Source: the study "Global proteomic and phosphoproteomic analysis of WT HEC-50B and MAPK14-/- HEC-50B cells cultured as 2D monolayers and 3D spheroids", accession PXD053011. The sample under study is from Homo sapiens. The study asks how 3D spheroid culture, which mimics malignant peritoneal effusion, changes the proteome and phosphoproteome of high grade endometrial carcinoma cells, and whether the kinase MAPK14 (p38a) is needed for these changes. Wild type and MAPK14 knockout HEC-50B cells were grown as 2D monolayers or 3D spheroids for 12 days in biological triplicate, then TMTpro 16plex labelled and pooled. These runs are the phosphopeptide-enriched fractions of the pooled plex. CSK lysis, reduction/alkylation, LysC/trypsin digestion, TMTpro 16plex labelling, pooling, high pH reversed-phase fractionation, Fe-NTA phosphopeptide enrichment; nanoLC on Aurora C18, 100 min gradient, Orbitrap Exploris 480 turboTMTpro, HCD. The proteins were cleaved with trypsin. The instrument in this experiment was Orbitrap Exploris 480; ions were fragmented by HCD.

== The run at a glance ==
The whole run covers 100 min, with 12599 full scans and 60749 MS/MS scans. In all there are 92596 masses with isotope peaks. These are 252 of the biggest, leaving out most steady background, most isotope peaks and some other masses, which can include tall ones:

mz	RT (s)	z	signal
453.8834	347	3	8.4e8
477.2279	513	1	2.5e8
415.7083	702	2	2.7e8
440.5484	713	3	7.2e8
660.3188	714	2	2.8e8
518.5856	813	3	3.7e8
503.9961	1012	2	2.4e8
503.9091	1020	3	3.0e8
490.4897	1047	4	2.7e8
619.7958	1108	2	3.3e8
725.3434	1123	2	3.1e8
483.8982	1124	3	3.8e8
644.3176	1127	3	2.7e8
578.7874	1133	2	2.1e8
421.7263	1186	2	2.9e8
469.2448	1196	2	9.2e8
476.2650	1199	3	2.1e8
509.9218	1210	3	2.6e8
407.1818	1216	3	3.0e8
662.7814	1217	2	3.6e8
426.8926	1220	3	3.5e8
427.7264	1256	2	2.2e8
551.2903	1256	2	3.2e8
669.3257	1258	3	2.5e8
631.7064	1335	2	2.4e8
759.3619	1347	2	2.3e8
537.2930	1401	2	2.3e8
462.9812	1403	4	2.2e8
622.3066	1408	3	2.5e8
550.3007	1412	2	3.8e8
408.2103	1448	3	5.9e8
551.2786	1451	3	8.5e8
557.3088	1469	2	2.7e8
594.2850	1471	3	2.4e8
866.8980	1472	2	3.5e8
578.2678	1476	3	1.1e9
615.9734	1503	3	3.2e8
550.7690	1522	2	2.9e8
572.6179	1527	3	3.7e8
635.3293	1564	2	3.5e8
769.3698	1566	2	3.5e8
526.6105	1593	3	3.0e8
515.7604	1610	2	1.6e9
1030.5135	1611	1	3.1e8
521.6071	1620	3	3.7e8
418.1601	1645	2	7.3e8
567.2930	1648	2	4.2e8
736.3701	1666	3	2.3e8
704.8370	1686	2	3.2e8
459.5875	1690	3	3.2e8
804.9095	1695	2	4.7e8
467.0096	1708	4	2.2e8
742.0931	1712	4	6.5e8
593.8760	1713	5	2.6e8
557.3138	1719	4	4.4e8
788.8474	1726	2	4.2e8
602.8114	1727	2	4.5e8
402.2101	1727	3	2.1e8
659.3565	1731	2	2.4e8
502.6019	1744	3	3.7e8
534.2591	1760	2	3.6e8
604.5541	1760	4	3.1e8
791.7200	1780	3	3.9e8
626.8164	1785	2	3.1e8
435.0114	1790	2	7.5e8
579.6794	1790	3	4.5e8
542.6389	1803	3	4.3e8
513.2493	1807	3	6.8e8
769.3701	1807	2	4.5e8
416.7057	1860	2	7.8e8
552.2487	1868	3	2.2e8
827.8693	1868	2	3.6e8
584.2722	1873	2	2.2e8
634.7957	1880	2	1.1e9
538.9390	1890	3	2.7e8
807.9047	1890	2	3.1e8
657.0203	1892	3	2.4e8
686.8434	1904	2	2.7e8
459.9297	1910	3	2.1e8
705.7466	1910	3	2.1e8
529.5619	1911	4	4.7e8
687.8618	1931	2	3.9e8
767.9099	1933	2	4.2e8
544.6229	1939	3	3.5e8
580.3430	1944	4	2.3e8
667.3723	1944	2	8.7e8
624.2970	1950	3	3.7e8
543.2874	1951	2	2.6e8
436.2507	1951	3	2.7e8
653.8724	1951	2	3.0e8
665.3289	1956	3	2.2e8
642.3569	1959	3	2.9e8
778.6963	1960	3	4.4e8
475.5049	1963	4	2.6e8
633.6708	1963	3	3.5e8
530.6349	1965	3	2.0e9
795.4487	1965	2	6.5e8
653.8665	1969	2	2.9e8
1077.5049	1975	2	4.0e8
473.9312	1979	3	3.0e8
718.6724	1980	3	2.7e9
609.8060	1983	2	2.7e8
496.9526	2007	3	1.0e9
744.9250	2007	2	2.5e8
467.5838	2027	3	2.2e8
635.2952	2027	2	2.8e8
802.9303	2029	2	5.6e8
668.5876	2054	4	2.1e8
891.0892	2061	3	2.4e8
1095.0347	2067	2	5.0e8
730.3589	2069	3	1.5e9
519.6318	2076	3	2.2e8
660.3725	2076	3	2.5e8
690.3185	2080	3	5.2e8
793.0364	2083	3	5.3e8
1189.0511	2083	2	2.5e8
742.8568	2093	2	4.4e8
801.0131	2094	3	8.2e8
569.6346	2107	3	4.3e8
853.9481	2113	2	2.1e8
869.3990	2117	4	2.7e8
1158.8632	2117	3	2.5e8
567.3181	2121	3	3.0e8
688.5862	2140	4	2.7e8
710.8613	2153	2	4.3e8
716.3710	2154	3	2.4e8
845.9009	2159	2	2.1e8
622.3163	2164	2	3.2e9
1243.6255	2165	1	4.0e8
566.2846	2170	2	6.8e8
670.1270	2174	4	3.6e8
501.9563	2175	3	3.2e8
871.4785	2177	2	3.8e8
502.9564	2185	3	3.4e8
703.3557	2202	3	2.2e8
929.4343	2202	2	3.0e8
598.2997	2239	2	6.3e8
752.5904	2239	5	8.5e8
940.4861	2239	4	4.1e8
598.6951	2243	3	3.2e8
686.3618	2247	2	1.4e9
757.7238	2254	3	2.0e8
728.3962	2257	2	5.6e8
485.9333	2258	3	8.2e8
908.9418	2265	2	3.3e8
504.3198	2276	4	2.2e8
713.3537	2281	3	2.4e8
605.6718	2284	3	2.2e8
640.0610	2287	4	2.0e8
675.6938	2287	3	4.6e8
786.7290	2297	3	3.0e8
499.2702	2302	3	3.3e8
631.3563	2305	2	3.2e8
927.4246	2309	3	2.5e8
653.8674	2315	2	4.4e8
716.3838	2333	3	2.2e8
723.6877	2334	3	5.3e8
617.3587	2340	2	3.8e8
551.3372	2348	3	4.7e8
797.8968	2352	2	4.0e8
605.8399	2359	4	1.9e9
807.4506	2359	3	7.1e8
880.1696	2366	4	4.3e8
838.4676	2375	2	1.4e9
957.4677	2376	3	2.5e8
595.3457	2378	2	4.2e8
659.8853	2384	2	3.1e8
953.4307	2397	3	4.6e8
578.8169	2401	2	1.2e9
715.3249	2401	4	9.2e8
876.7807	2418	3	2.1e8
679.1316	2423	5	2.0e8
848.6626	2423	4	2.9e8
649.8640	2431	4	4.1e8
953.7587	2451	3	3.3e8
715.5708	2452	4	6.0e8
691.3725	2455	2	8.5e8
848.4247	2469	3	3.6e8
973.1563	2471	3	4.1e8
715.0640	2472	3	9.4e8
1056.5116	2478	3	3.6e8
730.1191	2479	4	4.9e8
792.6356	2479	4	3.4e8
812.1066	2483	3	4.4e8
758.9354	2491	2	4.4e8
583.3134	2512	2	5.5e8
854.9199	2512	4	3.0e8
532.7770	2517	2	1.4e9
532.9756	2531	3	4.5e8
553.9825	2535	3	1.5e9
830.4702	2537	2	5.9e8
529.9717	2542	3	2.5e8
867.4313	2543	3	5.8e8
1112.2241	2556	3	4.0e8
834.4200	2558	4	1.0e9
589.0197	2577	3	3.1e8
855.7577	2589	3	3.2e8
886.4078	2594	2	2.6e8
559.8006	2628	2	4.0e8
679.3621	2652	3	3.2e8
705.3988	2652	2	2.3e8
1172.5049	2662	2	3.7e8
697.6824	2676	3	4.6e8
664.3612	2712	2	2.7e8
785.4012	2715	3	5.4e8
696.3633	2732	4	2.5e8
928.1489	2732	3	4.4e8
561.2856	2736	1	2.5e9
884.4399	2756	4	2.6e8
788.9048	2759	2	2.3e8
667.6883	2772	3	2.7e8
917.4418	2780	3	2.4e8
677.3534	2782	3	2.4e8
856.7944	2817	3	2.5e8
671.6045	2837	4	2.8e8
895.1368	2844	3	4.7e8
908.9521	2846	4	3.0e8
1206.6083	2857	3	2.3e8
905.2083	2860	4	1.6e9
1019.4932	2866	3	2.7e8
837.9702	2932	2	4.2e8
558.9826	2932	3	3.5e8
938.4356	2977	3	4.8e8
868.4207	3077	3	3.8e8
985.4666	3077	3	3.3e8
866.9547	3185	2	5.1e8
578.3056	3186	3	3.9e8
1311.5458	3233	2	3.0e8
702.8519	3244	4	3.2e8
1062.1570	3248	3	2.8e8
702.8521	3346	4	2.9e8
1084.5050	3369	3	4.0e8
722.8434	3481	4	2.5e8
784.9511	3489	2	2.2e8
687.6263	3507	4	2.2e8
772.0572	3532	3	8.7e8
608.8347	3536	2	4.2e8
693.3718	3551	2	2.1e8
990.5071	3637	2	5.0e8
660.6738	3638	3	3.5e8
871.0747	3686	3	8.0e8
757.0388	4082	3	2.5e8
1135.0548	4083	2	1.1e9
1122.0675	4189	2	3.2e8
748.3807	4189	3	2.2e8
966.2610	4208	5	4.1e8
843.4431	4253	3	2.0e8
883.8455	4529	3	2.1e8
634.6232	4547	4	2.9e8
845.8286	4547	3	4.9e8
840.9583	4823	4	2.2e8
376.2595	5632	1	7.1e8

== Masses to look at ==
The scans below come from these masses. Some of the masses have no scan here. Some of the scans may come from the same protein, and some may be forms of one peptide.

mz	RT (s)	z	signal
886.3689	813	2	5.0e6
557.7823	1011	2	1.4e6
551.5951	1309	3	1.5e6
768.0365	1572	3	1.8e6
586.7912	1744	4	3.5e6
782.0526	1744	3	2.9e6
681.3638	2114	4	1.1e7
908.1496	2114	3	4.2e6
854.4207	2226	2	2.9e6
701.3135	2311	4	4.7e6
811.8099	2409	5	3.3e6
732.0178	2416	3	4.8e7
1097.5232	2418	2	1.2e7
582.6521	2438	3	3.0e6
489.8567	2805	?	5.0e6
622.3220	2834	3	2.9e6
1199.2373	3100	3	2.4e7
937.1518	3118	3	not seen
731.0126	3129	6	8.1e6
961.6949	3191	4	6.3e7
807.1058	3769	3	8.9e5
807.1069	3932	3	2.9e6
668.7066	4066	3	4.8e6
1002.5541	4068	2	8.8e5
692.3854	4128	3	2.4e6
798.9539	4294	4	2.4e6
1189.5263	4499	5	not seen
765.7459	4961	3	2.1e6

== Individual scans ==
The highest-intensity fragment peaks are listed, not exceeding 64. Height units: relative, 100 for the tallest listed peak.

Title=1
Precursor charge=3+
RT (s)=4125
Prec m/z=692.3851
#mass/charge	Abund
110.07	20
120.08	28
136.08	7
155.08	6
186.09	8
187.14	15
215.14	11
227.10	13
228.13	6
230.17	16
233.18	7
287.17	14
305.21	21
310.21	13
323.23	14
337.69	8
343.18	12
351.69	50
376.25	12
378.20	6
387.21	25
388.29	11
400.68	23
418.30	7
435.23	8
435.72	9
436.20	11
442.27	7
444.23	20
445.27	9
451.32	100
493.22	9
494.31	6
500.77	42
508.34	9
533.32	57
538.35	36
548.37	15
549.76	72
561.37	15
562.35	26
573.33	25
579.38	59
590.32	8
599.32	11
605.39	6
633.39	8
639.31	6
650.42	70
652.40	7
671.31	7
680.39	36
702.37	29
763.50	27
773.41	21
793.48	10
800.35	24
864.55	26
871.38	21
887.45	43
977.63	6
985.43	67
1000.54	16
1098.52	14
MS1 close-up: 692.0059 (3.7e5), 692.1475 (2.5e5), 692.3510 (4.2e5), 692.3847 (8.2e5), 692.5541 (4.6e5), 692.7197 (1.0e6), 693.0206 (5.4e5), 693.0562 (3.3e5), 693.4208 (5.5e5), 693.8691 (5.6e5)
Plausible peptides:
- [TMTpro]-AS[Phospho]QEANLLTLAQK[TMTpro] (0.99)
Protein: Mitotic deacetylase-associated SANT domain protein (MIDEAS, Q6PJG2)
Peaks accounted for:
internal AN 186.09
internal LT-28 187.14
internal LT 215.14
internal NL 228.13
whole tag 305.21
b1 376.25
b2-98 445.27
y1 451.32
y2-18 561.37
y2-17 562.35
b3-98 573.33
y2 579.38
y3-17 633.39
y3 650.42
b3 671.31
b4-98 702.37
y4 763.50
b5-98 773.41
b4 800.35
y5 864.55
b5 871.38
b6-98 887.45
y6 977.63
b6 985.43
b7-98 1000.54
b7 1098.52

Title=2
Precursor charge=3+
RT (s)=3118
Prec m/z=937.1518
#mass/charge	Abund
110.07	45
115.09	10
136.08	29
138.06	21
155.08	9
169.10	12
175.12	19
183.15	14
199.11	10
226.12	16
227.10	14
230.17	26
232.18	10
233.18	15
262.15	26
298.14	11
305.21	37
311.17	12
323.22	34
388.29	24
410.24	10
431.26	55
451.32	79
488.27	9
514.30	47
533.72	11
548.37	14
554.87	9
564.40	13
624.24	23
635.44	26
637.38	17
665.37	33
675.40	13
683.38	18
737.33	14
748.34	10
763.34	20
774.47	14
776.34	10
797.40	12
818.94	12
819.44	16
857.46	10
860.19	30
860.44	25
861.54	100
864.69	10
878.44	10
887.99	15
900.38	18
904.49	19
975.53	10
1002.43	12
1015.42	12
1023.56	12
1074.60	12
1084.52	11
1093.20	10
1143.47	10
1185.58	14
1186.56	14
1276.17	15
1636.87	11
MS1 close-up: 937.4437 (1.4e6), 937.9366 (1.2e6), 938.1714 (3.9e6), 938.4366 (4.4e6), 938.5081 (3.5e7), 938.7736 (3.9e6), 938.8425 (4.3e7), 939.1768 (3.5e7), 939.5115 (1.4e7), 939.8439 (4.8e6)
Plausible peptides:
- [TMTpro]-GS[Phospho]PHPGVGVPTYYNHPEALK[TMTpro] picked at isotope +1 (0.90)
Protein: Mitotic deacetylase-associated SANT domain protein (MIDEAS, Q6PJG2)
Peaks accounted for:
imm(H) 110.07
imm(Y) 136.08
internal PEA 298.14
whole tag 305.21
internal PGVG 311.17
internal PGVGV 410.24
b2-98 431.26
y1 451.32
b8-98^2+ 488.27
y2 564.40
y3 635.44
b4-98 665.37
b4 763.34
internal PTYYNH 776.34
y11^2+ 818.94
b6-98 819.44
y5 861.54
b8-98 975.53
y16^2+ 1023.56
b9-98 1074.60
y11 1636.87

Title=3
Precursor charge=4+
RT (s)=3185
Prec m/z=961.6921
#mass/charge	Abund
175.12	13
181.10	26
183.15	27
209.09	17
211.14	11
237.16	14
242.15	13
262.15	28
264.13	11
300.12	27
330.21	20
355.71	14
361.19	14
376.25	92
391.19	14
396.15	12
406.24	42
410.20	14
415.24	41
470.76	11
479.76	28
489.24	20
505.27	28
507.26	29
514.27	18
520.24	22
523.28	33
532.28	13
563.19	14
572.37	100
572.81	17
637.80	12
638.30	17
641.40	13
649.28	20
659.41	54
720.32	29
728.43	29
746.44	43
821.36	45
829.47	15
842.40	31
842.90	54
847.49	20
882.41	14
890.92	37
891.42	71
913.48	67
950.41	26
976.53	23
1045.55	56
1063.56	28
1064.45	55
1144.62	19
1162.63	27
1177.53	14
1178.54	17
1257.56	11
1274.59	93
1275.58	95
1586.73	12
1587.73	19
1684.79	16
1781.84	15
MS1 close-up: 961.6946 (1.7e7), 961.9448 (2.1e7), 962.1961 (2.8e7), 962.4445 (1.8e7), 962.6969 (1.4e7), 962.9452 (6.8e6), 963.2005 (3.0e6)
Plausible peptides:
- [TMTpro]-APVSSTESVIQSNT[Phospho]PT[Phospho]PPPSQPLNETAEEESR (0.40)
- [TMTpro]-APVSSTESVIQS[Phospho]NT[Phospho]PTPPPSQPLNETAEEESR (0.30)
- [TMTpro]-APVSSTESVIQS[Phospho]NTPT[Phospho]PPPSQPLNETAEEESR (0.25)
The site of the modification is ambiguous.
Protein: Echinoderm microtubule-associated protein-like 4 (EML4, Q9HC35)
Peaks accounted for, taking the likeliest candidate:
y1 175.12
internal PL-28 183.15
internal PL 211.14
internal IQ 242.15
y2 262.15
b1 376.25
y3 391.19
internal PPSQ 410.20
internal PPPSQ 507.26
y4 520.24
b3 572.37
y11^2+ 637.80
y11^2+ 13C 638.30
b4-18 641.40
y5 649.28
b4 659.41
y6 720.32
b5-18 728.43
b5 746.44
y7 821.36
b6-18 829.47
y15^2+ 842.40
y15^2+ 13C 842.90
b6 847.49
y16-17^2+ 882.41
y16^2+ 890.92
y16^2+ 13C 891.42
y8 950.41
b7 976.53
b8-18 1045.55
b8 1063.56
y9 1064.45
b9-18 1144.62
b9 1162.63
y10 1177.53
y10 13C 1178.54
y11-17 1257.56
y11 1274.59
y11 13C 1275.58
y14 1586.73
y14 13C 1587.73

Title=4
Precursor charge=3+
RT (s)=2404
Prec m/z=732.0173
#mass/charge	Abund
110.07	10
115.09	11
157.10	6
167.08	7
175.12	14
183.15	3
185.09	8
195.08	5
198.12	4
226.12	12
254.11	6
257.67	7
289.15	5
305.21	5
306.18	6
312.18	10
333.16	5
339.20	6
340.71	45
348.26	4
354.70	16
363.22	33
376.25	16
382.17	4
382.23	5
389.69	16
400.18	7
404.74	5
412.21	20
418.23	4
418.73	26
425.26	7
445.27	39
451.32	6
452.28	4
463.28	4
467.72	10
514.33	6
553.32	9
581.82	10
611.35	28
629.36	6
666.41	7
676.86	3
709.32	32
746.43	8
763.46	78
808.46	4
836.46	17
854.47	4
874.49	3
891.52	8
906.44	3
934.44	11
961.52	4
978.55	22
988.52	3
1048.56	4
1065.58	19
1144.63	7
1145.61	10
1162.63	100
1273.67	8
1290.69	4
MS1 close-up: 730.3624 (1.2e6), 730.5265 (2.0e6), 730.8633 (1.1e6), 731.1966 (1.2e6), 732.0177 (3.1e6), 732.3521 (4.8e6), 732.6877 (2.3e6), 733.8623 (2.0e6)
Plausible peptides:
- [TMTpro]-AS[Phospho]PS[Phospho]PQPSSQPLQIHR (0.99)
Protein: Echinoderm microtubule-associated protein-like 4 (EML4, Q9HC35)
Peaks accounted for:
imm(H) 110.07
internal PS-28 157.10
internal PS-18 167.08
y1 175.12
internal PS 185.09
internal PQ-28 198.12
internal PQ 226.12
whole tag 305.21
y2 312.18
internal QPL 339.20
a1 348.26
b1 376.25
y6^2+ 382.23
internal QPSS 400.18
y3 425.26
b2-98 445.27
internal PLQI 452.28
y4 553.32
y10^2+ 581.82
y5 666.41
b4-98 709.32
y6-17 746.43
y6 763.46
y7-17 874.49
y7 891.52
b6-98 934.44
y8-17 961.52
y8 978.55
y9-17 1048.56
y9 1065.58
y10-18 1144.63
y10-17 1145.61
y10 1162.63
y11-17 1273.67
y11 1290.69

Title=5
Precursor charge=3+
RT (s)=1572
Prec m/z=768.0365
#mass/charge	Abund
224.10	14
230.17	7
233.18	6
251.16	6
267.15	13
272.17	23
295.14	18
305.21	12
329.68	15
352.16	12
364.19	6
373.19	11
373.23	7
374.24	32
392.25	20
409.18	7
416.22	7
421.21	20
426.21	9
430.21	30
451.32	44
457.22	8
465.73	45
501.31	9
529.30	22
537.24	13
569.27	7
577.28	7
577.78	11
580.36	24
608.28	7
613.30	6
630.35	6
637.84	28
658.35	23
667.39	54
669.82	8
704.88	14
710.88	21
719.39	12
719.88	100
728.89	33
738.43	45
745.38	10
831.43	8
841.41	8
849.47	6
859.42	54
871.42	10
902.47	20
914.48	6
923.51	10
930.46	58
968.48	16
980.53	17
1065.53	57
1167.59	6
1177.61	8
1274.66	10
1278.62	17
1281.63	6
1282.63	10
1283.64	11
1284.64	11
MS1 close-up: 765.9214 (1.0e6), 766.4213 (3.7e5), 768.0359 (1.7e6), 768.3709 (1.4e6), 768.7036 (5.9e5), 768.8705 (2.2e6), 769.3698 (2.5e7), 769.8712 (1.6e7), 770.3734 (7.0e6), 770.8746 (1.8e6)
Plausible peptides:
- [TMTpro]-SHESNAPGS[Phospho]AGGQASEK[TMTpro] (0.99)
Protein: Mitotic deacetylase-associated SANT domain protein (MIDEAS, Q6PJG2)
Peaks accounted for:
whole tag 305.21
b3^2+ 329.68
b4-18^2+ 364.19
b4^2+ 373.19
b1 392.25
b5-18^2+ 421.21
b5^2+ 430.21
y1 451.32
b6-17^2+ 457.22
b6^2+ 465.73
a2 501.31
b2 529.30
b9-98^2+ 577.28
y2 580.36
a3 630.35
y11-98^2+ 637.84
b3 658.35
y3 667.39
b12-98^2+ 669.82
y4 738.43
b4 745.38
a5 831.43
b5-18 841.41
y5-17 849.47
b5 859.42
a6 902.47
y6 923.51
b6 930.46
y7 980.53
y10-98 1177.61
y11-98 1274.66

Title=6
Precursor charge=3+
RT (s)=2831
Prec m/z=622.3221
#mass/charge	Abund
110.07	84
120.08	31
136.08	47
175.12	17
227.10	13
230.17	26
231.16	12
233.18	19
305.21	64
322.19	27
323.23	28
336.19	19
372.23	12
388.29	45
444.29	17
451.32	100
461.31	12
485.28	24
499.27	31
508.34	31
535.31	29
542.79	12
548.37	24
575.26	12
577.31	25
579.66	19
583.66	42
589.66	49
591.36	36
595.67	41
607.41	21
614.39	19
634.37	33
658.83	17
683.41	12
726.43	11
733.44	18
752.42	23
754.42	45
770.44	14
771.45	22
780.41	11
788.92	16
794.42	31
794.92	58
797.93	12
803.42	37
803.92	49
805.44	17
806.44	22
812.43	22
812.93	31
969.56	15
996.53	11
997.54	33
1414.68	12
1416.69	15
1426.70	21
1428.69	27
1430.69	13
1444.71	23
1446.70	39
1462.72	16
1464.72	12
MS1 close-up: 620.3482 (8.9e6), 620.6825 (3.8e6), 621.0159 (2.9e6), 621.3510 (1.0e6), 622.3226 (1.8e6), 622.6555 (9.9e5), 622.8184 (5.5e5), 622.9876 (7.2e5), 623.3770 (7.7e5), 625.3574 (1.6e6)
Plausible peptides:
- [TMTpro]-RFYPESS[Phospho]YK[TMTpro] (0.98)
Protein: Occludin (OCLN, Q16625)
Peaks accounted for:
imm(F) 120.08
imm(Y) 136.08
b1^2+ 231.16
whole tag 305.21
y1 451.32
b5^2+ 499.27
b6^2+ 542.79
b7-98^2+ 577.31
parent-98^3+ 589.66
b2-17 591.36
y2 614.39
b8-98^2+ 658.83
y3-98 683.41
b3-17 754.42
y4-98 770.44
b3 771.45
a5 969.56
y6-98 996.53
b5 997.54

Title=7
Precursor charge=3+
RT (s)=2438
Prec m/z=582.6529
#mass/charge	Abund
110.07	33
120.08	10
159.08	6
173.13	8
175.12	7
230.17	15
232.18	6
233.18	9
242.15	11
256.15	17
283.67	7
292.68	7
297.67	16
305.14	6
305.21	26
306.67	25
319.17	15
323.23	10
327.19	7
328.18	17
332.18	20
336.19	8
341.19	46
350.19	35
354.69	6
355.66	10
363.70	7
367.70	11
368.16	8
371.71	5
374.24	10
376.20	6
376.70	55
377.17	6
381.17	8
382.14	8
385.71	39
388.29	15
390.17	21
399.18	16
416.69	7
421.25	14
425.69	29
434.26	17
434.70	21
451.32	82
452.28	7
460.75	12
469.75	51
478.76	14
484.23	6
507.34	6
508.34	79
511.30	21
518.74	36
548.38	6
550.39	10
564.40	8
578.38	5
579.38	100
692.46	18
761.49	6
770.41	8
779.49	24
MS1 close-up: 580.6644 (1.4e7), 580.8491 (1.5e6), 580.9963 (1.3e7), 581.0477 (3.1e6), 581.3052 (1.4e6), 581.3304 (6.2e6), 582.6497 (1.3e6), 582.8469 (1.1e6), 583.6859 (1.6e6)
Plausible peptides:
- [TMTpro]-S[Phospho]HTSAVSIAGK[TMTpro] (0.99)
Protein: Echinoderm microtubule-associated protein-like 4 (EML4, Q9HC35)
Peaks accounted for:
imm(H) 110.07
internal SA 159.08
b2-98^2+ 256.15
b2^2+ 305.14
whole tag 305.21
b3-98^2+ 306.67
b4-98^2+ 350.19
b3^2+ 355.66
b5-98^2+ 385.71
b4-18^2+ 390.17
b4^2+ 399.18
b5-18^2+ 425.69
b5^2+ 434.70
y1 451.32
b7-98^2+ 478.76
b6^2+ 484.23
y2 508.34
b2-98 511.30
b7-18^2+ 518.74
y3 579.38
y4 692.46
y5-18 761.49
b5-98 770.41
y5 779.49

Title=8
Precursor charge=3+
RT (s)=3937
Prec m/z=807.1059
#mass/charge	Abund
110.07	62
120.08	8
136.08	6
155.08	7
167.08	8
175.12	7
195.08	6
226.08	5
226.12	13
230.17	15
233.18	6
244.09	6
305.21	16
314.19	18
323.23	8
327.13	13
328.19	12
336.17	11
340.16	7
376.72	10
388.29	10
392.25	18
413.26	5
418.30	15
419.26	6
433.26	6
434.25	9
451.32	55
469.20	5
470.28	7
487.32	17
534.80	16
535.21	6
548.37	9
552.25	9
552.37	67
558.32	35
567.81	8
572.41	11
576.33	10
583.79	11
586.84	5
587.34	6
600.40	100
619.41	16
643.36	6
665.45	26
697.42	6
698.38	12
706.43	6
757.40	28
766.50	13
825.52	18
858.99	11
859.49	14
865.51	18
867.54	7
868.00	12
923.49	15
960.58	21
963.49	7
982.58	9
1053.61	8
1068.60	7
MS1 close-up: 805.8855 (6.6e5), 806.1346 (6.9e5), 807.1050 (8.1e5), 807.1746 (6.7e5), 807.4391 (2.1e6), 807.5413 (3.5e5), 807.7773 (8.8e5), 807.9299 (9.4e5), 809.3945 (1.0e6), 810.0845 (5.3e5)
Plausible peptides:
- [TMTpro]-LS[Phospho]LPQNETVADTTLTK[TMTpro] (0.99)
Protein: Echinoderm microtubule-associated protein-like 4 (EML4, Q9HC35)
Peaks accounted for:
whole tag 305.21
internal PQN 340.16
b1 418.30
y1 451.32
internal PQNE 469.20
b2-98 487.32
y2 552.37
b3-98 600.40
y3 665.45
b3 698.38
y4 766.50
b5-98 825.52
y5 867.54
b5 923.49
y6 982.58
y7 1053.61
b7-98 1068.60

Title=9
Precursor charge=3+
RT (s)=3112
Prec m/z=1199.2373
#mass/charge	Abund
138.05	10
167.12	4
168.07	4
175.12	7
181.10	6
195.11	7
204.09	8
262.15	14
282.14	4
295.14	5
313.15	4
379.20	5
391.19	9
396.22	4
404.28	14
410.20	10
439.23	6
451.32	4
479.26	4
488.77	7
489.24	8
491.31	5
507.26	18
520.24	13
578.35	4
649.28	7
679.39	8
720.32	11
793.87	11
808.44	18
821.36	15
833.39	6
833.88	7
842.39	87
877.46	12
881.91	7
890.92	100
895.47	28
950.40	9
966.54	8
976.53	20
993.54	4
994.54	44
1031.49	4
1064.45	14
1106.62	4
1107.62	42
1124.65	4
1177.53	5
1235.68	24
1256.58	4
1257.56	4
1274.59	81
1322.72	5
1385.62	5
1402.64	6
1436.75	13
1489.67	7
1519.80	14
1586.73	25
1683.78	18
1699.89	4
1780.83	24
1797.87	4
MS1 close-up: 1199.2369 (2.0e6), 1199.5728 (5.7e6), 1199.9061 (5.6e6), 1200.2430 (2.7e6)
Plausible peptides:
- [TMTpro]-VSSTESVIQSNT[Phospho]PTPPPSQPLNETAEEESR (0.70)
- [TMTpro]-VSSTESVIQSNTPT[Phospho]PPPSQPLNETAEEESR (0.30)
The site of the modification is ambiguous.
Protein: Echinoderm microtubule-associated protein-like 4 (EML4, Q9HC35)
Peaks accounted for, taking the likeliest candidate:
internal PP-28 167.12
y1 175.12
internal PP 195.11
y2 262.15
internal PPS 282.14
internal PSQ-18 295.14
internal PSQ 313.15
internal PPPS 379.20
y3 391.19
b1 404.28
internal PPSQ 410.20
b2 491.31
internal PPPSQ 507.26
y4 520.24
b3 578.35
y5 649.28
b4 679.39
y6 720.32
y14^2+ 793.87
b5 808.44
y7 821.36
y15-18^2+ 833.39
y15-17^2+ 833.88
y15^2+ 842.39
b6-18 877.46
y16-18^2+ 881.91
y16^2+ 890.92
b6 895.47
y8 950.40
a7 966.54
b7-18 976.53
b7 994.54
y19-98^2+ 1031.49
y9 1064.45
b8 1107.62
y10 1177.53
b9 1235.68
y11-18 1256.58
y11-17 1257.56
y11 1274.59
b10 1322.72
y12-17 1385.62
y12 1402.64
b11 1436.75
y13 1489.67
b12-98 1519.80
y14 1586.73
y15 1683.78
y16 1780.83
b14-18 1797.87

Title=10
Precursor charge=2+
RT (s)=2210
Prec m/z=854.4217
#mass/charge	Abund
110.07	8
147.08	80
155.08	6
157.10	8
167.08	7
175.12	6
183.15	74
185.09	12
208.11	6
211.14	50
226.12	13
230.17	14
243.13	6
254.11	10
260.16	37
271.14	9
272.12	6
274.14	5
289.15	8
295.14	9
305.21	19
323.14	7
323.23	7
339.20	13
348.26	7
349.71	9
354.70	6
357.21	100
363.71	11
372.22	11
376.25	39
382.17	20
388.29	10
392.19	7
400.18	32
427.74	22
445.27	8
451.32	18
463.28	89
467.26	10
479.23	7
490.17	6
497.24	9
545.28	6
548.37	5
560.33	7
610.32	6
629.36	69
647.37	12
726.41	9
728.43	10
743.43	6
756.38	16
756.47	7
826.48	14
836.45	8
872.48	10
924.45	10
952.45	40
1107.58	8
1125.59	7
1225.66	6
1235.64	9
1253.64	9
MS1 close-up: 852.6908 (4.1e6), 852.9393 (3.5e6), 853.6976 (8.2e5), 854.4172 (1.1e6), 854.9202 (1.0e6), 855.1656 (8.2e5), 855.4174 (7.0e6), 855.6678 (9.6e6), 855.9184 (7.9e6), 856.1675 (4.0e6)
Plausible peptides:
- [TMTpro]-ASPS[Phospho]PQPSSQPLQ (0.98)
Protein: Echinoderm microtubule-associated protein-like 4 (EML4, Q9HC35)
Peaks accounted for:
y1 147.08
internal SP-28 157.10
internal SP-18 167.08
internal PL-28 183.15
internal SP 185.09
internal PL 211.14
internal PQ 226.12
y2-17 243.13
internal PSS-18 254.11
y2 260.16
internal PSS 272.12
whole tag 305.21
y3-18 339.20
a1 348.26
y3 357.21
b1 376.25
internal QPSS 400.18
b2-18 445.27
b2 463.28
y4-18 467.26
internal PS[Phospho]PQ 490.17
internal PQPSS 497.24
b3 560.33
internal PSSQPL 610.32
b4-98 629.36
b5-98 726.41
y7 756.38
a6 924.45
b6 952.45
b9-98 1125.59
b10-98 1253.64

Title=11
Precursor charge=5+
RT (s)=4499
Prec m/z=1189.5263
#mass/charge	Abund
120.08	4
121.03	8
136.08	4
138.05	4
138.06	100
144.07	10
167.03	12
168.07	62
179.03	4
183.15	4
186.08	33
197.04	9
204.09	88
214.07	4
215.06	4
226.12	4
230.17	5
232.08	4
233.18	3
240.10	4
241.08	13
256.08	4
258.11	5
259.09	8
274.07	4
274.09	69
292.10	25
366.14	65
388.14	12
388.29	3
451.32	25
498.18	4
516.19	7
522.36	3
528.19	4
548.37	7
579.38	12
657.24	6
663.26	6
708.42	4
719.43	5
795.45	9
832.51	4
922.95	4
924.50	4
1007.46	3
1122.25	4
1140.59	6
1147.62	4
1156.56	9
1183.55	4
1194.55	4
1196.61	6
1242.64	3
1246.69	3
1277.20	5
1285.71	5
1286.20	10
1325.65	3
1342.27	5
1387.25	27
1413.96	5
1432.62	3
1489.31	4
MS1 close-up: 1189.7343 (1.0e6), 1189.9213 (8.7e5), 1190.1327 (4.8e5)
Plausible peptides:
- [TMTpro]-DVTVIEGEVATISC[Carbamidomethyl]QVNK[TMTpro] with an N-glycan of about 3373 Da, composition not settled (0.90)
Protein: Cell adhesion molecule 1 (CADM1, Q9BY67)
Peaks accounted for:
oxonium HexNAc fragment 138.06
oxonium HexNAc fragment 144.07
oxonium HexNAc-2H2O 168.07
oxonium HexNAc-H2O 186.08
oxonium HexNAc 204.09
oxonium NeuAc-H2O 274.09
oxonium NeuAc 292.10
oxonium HexHexNAc 366.14
y1 451.32
oxonium Hex2HexNAc 528.19
oxonium HexHexNAcNeuAc 657.24
b4 719.43
b5 832.51
b8 1147.62
b9 1246.69
Y0^2+ 1285.71
Y0^2+ 13C 1286.20
Y1^2+ 1387.25

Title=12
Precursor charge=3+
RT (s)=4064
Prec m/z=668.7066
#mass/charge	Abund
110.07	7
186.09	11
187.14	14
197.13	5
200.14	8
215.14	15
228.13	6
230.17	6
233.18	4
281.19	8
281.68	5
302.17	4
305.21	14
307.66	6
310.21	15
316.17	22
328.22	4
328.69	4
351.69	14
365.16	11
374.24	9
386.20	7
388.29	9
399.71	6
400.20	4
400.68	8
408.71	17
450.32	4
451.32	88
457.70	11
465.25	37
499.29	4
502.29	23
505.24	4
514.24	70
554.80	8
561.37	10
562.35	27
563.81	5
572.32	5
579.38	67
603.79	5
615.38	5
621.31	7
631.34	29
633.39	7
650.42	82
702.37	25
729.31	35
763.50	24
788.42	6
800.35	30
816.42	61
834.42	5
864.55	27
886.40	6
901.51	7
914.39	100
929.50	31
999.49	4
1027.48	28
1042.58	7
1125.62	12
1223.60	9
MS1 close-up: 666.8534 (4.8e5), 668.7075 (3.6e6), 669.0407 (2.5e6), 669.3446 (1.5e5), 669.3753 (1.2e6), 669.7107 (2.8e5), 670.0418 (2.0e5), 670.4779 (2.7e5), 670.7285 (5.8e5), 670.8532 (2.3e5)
Relative to scan 1, the neutral mass is about 71.04 Da lighter. Shared peaks include scan 1's y1, y2, y3, y4 and y5. Shifted by that mass: scan 1's b4 to 729.31 (b3 here), b5 to 800.35 (b4 here), b6 to 914.39 (b5 here), b7 to 1027.48 (b6 here).
Plausible peptides:
- [TMTpro]-S[Phospho]QEANLLTLAQK[TMTpro] (0.99)
Protein: Mitotic deacetylase-associated SANT domain protein (MIDEAS, Q6PJG2)
Peaks accounted for:
internal AN 186.09
internal LT-28 187.14
internal LT-18 197.13
internal NL-28 200.14
internal LT 215.14
internal NL 228.13
y2-17^2+ 281.68
whole tag 305.21
internal LLT-18 310.21
internal LLT 328.22
y1 451.32
b2-98 502.29
y2-18 561.37
y2-17 562.35
y2 579.38
b3-98 631.34
y3-17 633.39
y3 650.42
b4-98 702.37
b3 729.31
y4 763.50
b4 800.35
b5-98 816.42
y5 864.55
a5 886.40
b5 914.39
b6-98 929.50
a6 999.49
b6 1027.48
b7-98 1042.58
b8-18 1223.60

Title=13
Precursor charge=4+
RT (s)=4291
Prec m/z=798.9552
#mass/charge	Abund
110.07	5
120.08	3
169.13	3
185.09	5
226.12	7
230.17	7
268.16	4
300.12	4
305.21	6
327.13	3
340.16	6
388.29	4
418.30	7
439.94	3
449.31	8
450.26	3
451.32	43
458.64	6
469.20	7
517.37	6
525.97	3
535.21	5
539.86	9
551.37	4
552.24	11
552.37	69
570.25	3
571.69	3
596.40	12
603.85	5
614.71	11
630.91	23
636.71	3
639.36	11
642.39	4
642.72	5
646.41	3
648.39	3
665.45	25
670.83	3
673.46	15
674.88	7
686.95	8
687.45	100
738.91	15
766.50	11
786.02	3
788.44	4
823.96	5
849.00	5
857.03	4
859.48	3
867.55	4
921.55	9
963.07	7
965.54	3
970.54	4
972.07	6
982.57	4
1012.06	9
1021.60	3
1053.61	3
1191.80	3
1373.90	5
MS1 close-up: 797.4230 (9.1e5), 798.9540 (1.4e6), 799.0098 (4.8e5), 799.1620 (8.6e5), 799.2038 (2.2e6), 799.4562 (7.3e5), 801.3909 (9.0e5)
Compared with scan 8, this peptide measures about 773.50 Da heavier. Shared peaks include that scan's b1, y1, y2, y3, y4, y5, y6 and y7.
Plausible peptides:
- [TMTpro]-LVEK[TMTpro]LS[Phospho]LPQNETVADTTLTK[TMTpro] (0.99)
Protein: Echinoderm microtubule-associated protein-like 4 (EML4, Q9HC35)
Peaks accounted for:
internal PQ 226.12
whole tag 305.21
internal PQN 340.16
b1 418.30
y1 451.32
internal PQNE 469.20
b2 517.37
b4^2+ 539.86
y2 552.37
internal PQNET 570.25
b5^2+ 596.40
b6-98^2+ 630.91
b3 646.41
y3 665.45
b7-98^2+ 687.45
y4 766.50
b9^2+ 849.00
b10-98^2+ 857.03
y5 867.55
b11-98^2+ 921.55
y6-17 965.54
b11^2+ 970.54
b12-98^2+ 972.07
y6 982.57
b12-18^2+ 1012.06
y7 1053.61
b5 1191.80
b7-98 1373.90

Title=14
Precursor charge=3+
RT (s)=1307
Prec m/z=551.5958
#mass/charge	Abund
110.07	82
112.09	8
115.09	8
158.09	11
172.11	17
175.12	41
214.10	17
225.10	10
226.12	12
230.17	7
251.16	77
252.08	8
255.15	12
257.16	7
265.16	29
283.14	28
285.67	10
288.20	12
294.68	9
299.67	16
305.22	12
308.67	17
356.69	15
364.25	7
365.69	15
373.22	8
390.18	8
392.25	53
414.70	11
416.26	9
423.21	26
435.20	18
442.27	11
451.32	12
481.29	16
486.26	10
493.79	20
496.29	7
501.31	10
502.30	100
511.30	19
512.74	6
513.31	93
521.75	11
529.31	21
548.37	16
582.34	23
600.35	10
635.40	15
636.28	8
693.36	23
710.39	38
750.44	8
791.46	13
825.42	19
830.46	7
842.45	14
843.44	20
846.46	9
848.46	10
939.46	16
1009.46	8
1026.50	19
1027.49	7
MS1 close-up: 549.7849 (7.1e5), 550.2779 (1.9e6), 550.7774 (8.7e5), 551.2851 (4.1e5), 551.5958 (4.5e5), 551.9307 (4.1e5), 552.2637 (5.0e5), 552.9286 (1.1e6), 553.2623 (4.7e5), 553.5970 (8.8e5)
Plausible peptides:
- [TMTpro]-SHSNDQS[Phospho]PQIR (0.99)
Protein: Echinoderm microtubule-associated protein-like 4 (EML4, Q9HC35)
Peaks accounted for:
imm(H) 110.07
imm(R-17) 112.09
y1-17 158.09
y1 175.12
internal HS 225.10
internal PQ 226.12
y4^2+ 257.16
b2^2+ 265.16
y2 288.20
b3-18^2+ 299.67
whole tag 305.22
b3^2+ 308.67
b4-18^2+ 356.69
a1 364.25
b4^2+ 365.69
b1 392.25
b5-17^2+ 414.70
y3 416.26
b5^2+ 423.21
y4-17 496.29
a2 501.31
b2-18 511.30
y4 513.31
b7-98^2+ 521.75
b2 529.31
y5-98 582.34
y6-98 710.39
y7-98 825.42
y8-98 939.46
y9-98 1026.50

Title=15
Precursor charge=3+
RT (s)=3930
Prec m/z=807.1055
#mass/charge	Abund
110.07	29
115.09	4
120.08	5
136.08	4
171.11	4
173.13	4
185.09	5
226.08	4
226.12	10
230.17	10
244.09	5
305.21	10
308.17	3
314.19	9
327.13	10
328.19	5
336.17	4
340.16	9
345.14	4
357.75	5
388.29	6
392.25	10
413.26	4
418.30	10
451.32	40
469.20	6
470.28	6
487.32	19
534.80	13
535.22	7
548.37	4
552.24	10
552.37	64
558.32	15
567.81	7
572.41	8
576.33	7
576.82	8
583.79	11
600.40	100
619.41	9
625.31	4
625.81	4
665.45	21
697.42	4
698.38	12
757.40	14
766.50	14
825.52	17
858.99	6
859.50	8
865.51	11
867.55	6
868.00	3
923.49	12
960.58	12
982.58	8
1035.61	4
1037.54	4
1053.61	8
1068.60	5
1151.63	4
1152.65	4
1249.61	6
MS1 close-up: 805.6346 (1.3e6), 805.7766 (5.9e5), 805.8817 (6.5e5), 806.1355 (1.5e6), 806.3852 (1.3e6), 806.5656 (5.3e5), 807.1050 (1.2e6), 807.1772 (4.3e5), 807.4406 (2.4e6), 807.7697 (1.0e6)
Same precursor as scan 8 and at about the same time. The peaks in common include that scan's b5, y1, y2, y3, y4, y5, y6 and y7.
Plausible peptides:
- [TMTpro]-LS[Phospho]LPQNETVADTTLTK[TMTpro] (0.99)
Protein: Echinoderm microtubule-associated protein-like 4 (EML4, Q9HC35)
Peaks accounted for:
internal VA 171.11
internal NE-18 226.08
internal PQ 226.12
internal NE 244.09
whole tag 305.21
internal NET-18 327.13
internal PQN 340.16
internal NET 345.14
b1 418.30
y1 451.32
internal PQNE 469.20
b2-98 487.32
y2 552.37
b3-98 600.40
y3 665.45
b3 698.38
y4 766.50
b5-98 825.52
y5 867.55
b5 923.49
y6 982.58
y7-18 1035.61
b6 1037.54
y7 1053.61
b7-98 1068.60
b8-18 1249.61

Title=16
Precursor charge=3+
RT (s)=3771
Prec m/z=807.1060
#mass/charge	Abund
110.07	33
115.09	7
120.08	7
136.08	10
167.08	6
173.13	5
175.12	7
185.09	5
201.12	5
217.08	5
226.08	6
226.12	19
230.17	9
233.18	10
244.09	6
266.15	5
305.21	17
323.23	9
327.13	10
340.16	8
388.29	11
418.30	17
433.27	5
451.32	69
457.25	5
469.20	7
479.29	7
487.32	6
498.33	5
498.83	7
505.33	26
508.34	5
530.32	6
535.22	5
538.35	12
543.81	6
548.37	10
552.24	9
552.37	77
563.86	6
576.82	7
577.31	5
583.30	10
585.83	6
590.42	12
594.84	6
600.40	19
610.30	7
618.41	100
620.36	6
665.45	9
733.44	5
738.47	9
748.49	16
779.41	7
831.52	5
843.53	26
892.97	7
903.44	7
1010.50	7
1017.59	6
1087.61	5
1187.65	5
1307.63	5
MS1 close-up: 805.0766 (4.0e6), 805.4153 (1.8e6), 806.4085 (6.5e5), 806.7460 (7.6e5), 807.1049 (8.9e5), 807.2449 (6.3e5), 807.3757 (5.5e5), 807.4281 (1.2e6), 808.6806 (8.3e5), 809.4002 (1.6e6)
The same precursor as scan 8, but 3 min earlier. A modification may sit on another residue here, which would move the fragments between the two sites. Recurring here: that scan's b1, y1, y2 and y3.
Plausible peptides:
- [TMTpro]-LSLPQNETVADTT[Phospho]LTK[TMTpro] (0.85)
- [TMTpro]-LSLPQNETVADT[Phospho]TLTK[TMTpro] (0.10)
The site of the modification is ambiguous.
Protein: Echinoderm microtubule-associated protein-like 4 (EML4, Q9HC35)
Peaks accounted for, taking the likeliest candidate:
internal SL-28 173.13
internal SL 201.12
internal DT 217.08
internal NE-18 226.08
internal PQ 226.12
internal NE 244.09
whole tag 305.21
internal PQN 340.16
b1 418.30
y1 451.32
internal PQNE 469.20
b2-18 487.32
b2 505.33
y2 552.37
a3 590.42
b3-18 600.40
b3 618.41
y3 665.45
y4-98 748.49
b5 843.53

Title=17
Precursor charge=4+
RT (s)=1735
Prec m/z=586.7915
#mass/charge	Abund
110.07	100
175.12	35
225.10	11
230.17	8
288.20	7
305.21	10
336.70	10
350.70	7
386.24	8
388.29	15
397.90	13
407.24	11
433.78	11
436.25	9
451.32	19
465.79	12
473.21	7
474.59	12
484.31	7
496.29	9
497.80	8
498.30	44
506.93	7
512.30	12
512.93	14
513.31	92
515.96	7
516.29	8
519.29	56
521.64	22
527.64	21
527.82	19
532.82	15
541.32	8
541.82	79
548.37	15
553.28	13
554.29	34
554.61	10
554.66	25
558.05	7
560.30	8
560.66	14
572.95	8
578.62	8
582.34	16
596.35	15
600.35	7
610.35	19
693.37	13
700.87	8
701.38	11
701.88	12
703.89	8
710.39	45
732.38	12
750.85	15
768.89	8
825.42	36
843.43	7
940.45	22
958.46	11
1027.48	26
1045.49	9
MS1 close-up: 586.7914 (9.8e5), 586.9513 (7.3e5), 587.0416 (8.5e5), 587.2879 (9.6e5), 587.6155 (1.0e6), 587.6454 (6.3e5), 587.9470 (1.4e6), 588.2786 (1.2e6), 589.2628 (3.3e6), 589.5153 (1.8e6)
Against scan 14, the neutral mass is about 691.37 Da heavier. Shared peaks include that scan's y1, y2 and y4.
Plausible peptides:
- [TMTpro]-K[TMTpro]EESHS[Phospho]N[Deamidated]DQSPQIR (0.90)
Protein: Echinoderm microtubule-associated protein-like 4 (EML4, Q9HC35)
Peaks accounted for:
imm(H) 110.07
y1 175.12
internal SH 225.10
y2 288.20
whole tag 305.21
b5^3+ 407.24
b2^2+ 433.78
y4-17 496.29
b3^2+ 498.30
y4 513.31
b4-18^2+ 532.82
b4^2+ 541.82
y5-18 582.34
y5 600.35
b5^2+ 610.35
y6-18 710.39
y7-18 825.42
y7 843.43
y8-18 940.45
y8 958.46
y9-98 1027.48

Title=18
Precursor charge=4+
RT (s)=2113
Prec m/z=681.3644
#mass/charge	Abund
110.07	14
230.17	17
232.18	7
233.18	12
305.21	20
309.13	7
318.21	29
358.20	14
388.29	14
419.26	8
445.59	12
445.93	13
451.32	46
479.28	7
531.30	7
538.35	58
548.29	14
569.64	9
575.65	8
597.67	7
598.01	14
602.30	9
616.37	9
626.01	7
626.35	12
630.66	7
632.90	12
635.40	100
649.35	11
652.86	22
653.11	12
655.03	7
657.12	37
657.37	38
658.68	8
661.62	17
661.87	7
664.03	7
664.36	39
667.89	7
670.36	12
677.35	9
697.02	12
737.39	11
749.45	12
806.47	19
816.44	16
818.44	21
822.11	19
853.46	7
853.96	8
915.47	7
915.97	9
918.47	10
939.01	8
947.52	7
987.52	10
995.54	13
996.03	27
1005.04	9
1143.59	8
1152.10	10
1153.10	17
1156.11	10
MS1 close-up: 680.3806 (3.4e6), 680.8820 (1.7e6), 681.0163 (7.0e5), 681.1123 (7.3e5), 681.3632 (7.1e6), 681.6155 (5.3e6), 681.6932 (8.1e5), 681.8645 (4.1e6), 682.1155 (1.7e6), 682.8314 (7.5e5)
Plausible peptides:
- [TMTpro]-NEERK[TMTpro]S[Phospho]QENLGNPSK[TMTpro] (0.99)
Protein: Protein FAM234A (FAM234A, Q9H0X4)
Peaks accounted for:
whole tag 305.21
y3^2+ 318.21
b1 419.26
y1 451.32
y2 538.35
b2 548.29
y3 635.40
a3 649.35
b6-98^2+ 667.89
b3 677.35
y4 749.45
y5 806.47
b9-98^2+ 853.46
b9-98^2+ 13C 853.96
b12-98^2+ 995.54
b12-98^2+ 13C 996.03
y14-18^2+ 1143.59

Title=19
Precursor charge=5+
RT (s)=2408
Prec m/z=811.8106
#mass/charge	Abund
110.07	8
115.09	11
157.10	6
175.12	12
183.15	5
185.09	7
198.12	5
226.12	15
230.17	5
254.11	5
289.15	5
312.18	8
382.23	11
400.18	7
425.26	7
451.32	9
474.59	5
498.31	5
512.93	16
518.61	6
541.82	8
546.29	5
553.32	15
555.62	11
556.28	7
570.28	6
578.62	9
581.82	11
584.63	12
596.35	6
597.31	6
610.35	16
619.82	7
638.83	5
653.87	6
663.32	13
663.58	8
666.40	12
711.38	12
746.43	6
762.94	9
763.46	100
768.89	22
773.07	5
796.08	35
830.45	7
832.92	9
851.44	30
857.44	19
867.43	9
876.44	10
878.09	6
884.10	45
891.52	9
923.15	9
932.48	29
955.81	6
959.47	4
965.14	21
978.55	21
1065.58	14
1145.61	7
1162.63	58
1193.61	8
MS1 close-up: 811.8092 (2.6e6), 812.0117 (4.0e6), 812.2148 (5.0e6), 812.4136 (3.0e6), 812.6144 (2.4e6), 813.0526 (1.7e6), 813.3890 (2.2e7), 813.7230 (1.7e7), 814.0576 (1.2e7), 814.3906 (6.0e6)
Relative to scan 17, the neutral mass is about 1710.88 Da heavier. Shared peaks include that scan's b3^2+, b4^2+, b5^2+ and y1.
Plausible peptides:
- [TMTpro]-K[TMTpro]EESHSN[Deamidated]DQS[Phospho]PQIRASPSPQPSSQPLQIHR (0.90)
Protein: Echinoderm microtubule-associated protein-like 4 (EML4, Q9HC35)
Peaks accounted for:
imm(H) 110.07
internal SP-28 157.10
y1 175.12
internal SP 185.09
internal PQ-28 198.12
internal PQ 226.12
y2 312.18
y6^2+ 382.23
internal QPSS 400.18
y3 425.26
b7^3+ 474.59
b3^2+ 498.31
b8^3+ 512.93
b4^2+ 541.82
y4 553.32
b9^3+ 555.62
y10^2+ 581.82
b5^2+ 610.35
b6^2+ 653.87
y5 666.40
b7^2+ 711.38
y6-17 746.43
y6 763.46
b8^2+ 768.89
b9^2+ 832.92
b10-98^2+ 867.43
y7 891.52
b20^3+ 965.14
y8 978.55
y9 1065.58
y10-17 1145.61
y10 1162.63
b16-98^2+ 1193.61

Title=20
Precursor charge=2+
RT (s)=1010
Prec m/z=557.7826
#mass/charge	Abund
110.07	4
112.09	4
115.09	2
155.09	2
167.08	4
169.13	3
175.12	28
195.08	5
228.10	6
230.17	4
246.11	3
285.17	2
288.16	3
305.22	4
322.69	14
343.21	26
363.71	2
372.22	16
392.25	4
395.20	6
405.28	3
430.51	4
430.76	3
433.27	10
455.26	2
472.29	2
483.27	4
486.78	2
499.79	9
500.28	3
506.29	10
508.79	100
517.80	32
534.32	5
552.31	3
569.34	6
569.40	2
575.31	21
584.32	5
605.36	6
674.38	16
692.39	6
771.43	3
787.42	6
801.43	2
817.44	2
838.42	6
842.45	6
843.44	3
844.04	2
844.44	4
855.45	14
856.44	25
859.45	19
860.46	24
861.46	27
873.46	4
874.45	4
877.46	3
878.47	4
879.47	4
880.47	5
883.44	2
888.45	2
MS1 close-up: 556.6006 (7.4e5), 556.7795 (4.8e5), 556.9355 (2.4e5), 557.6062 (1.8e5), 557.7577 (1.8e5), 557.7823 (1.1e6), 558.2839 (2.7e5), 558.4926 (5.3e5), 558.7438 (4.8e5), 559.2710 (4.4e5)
Plausible peptides:
- [TMTpro]-QTAS[Phospho]PAR (0.65)
Protein: Dedicator of cytokinesis protein 4 (DOCK4, Q8N1I0) (or a close relative), if the peptide is right
Peaks accounted for:
imm(R-17) 112.09
y1 175.12
whole tag 305.22
y3 343.21
a1 405.28
b1 433.27
y5-98 483.27
parent-98^2+ 508.79
b2 534.32
y6-98 584.32
b3 605.36
b4-98 674.38
b5-98 771.43

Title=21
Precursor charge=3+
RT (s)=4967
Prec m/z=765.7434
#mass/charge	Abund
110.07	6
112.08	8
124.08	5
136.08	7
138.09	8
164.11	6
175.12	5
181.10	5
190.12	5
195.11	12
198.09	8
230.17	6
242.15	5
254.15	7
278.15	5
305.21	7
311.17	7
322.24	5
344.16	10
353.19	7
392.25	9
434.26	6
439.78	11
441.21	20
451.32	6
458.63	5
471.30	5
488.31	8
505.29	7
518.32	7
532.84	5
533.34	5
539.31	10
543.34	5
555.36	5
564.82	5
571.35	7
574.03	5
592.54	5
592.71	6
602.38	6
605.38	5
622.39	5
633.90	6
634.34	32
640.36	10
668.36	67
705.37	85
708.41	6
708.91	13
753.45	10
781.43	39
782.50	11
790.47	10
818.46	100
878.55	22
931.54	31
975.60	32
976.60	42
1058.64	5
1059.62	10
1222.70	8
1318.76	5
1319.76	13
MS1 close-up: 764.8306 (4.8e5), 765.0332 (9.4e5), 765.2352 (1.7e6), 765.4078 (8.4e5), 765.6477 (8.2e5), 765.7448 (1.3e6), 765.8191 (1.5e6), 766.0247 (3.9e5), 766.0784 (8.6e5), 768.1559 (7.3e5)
Plausible peptides:
- [TMTpro]-SFELPPYT[Phospho]PPPILSPVR picked at isotope +1 (0.85)
Protein: Mitotic deacetylase-associated SANT domain protein (MIDEAS, Q6PJG2)
Peaks accounted for:
imm(Y) 136.08
y1 175.12
whole tag 305.21
b1 392.25
y8^2+ 439.78
y9^2+ 488.31
b2 539.31
y5 571.35
a3 640.36
b3 668.36
y13-98^2+ 708.41
y13-98^2+ 13C 708.91
a4 753.45
b4 781.43
y8 878.55
y9 975.60
y9 13C 976.60
y10-98 1058.64
y12-98 1318.76
y12-98 13C 1319.76

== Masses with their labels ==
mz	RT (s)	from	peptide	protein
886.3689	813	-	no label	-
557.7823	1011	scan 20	[TMTpro]-QTAS[Phospho]PAR (uncertain)	DOCK4 (or a close relative), if the peptide is right
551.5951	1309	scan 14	[TMTpro]-SHSNDQS[Phospho]PQIR	EML4
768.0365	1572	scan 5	[TMTpro]-SHESNAPGS[Phospho]AGGQASEK[TMTpro]	MIDEAS
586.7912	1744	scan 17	[TMTpro]-K[TMTpro]EESHS[Phospho]N[Deamidated]DQSPQIR	EML4
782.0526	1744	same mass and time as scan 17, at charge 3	[TMTpro]-K[TMTpro]EESHS[Phospho]N[Deamidated]DQSPQIR	EML4
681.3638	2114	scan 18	[TMTpro]-NEERK[TMTpro]S[Phospho]QENLGNPSK[TMTpro]	FAM234A
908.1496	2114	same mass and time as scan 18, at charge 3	[TMTpro]-NEERK[TMTpro]S[Phospho]QENLGNPSK[TMTpro]	FAM234A
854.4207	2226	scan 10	[TMTpro]-ASPS[Phospho]PQPSSQPLQ	EML4
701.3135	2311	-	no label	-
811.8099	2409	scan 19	[TMTpro]-K[TMTpro]EESHSN[Deamidated]DQS[Phospho]PQIRASPSPQPSSQPLQIHR	EML4
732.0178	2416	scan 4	[TMTpro]-AS[Phospho]PS[Phospho]PQPSSQPLQIHR	EML4
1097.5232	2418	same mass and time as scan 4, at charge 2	[TMTpro]-AS[Phospho]PS[Phospho]PQPSSQPLQIHR	EML4
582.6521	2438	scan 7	[TMTpro]-S[Phospho]HTSAVSIAGK[TMTpro]	EML4
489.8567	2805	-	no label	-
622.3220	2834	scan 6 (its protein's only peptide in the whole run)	[TMTpro]-RFYPESS[Phospho]YK[TMTpro]	OCLN (rests on one peptide)
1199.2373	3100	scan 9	[TMTpro]-VSSTESVIQSNT[Phospho]PTPPPSQPLNETAEEESR (site uncertain)	EML4
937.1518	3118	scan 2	[TMTpro]-GS[Phospho]PHPGVGVPTYYNHPEALK[TMTpro] picked at isotope +1	MIDEAS
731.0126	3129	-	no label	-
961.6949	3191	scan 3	[TMTpro]-APVSSTESVIQSNT[Phospho]PT[Phospho]PPPSQPLNETAEEESR (site uncertain)	EML4
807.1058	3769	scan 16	[TMTpro]-LSLPQNETVADTT[Phospho]LTK[TMTpro] (site uncertain)	EML4
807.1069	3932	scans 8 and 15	[TMTpro]-LS[Phospho]LPQNETVADTTLTK[TMTpro]	EML4
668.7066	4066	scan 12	[TMTpro]-S[Phospho]QEANLLTLAQK[TMTpro]	MIDEAS
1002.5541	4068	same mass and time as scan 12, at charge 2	[TMTpro]-S[Phospho]QEANLLTLAQK[TMTpro]	MIDEAS
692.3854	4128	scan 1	[TMTpro]-AS[Phospho]QEANLLTLAQK[TMTpro]	MIDEAS
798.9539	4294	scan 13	[TMTpro]-LVEK[TMTpro]LS[Phospho]LPQNETVADTTLTK[TMTpro]	EML4
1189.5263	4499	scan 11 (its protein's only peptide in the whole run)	[TMTpro]-DVTVIEGEVATISC[Carbamidomethyl]QVNK[TMTpro], glycosylated (about 3373 Da of glycan, composition uncertain)	CADM1 (rests on one peptide)
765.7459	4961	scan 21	[TMTpro]-SFELPPYT[Phospho]PPPILSPVR picked at isotope +1	MIDEAS

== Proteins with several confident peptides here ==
- Scans 1, 2, 5, 12 and 21: 5 peptides of Mitotic deacetylase-associated SANT domain protein (MIDEAS, Q6PJG2). These scans cover residues 147-166, 460-472, 648-664 and 988-1004 of its 1045 residues.
- Scans 3, 4, 7, 8, 9, 10, 13, 14, 15, 16, 17 and 19: 10 peptides of Echinoderm microtubule-associated protein-like 4 (EML4, Q9HC35). These scans cover residues 94-104, 129-158 and 864-915 of its 981 residues.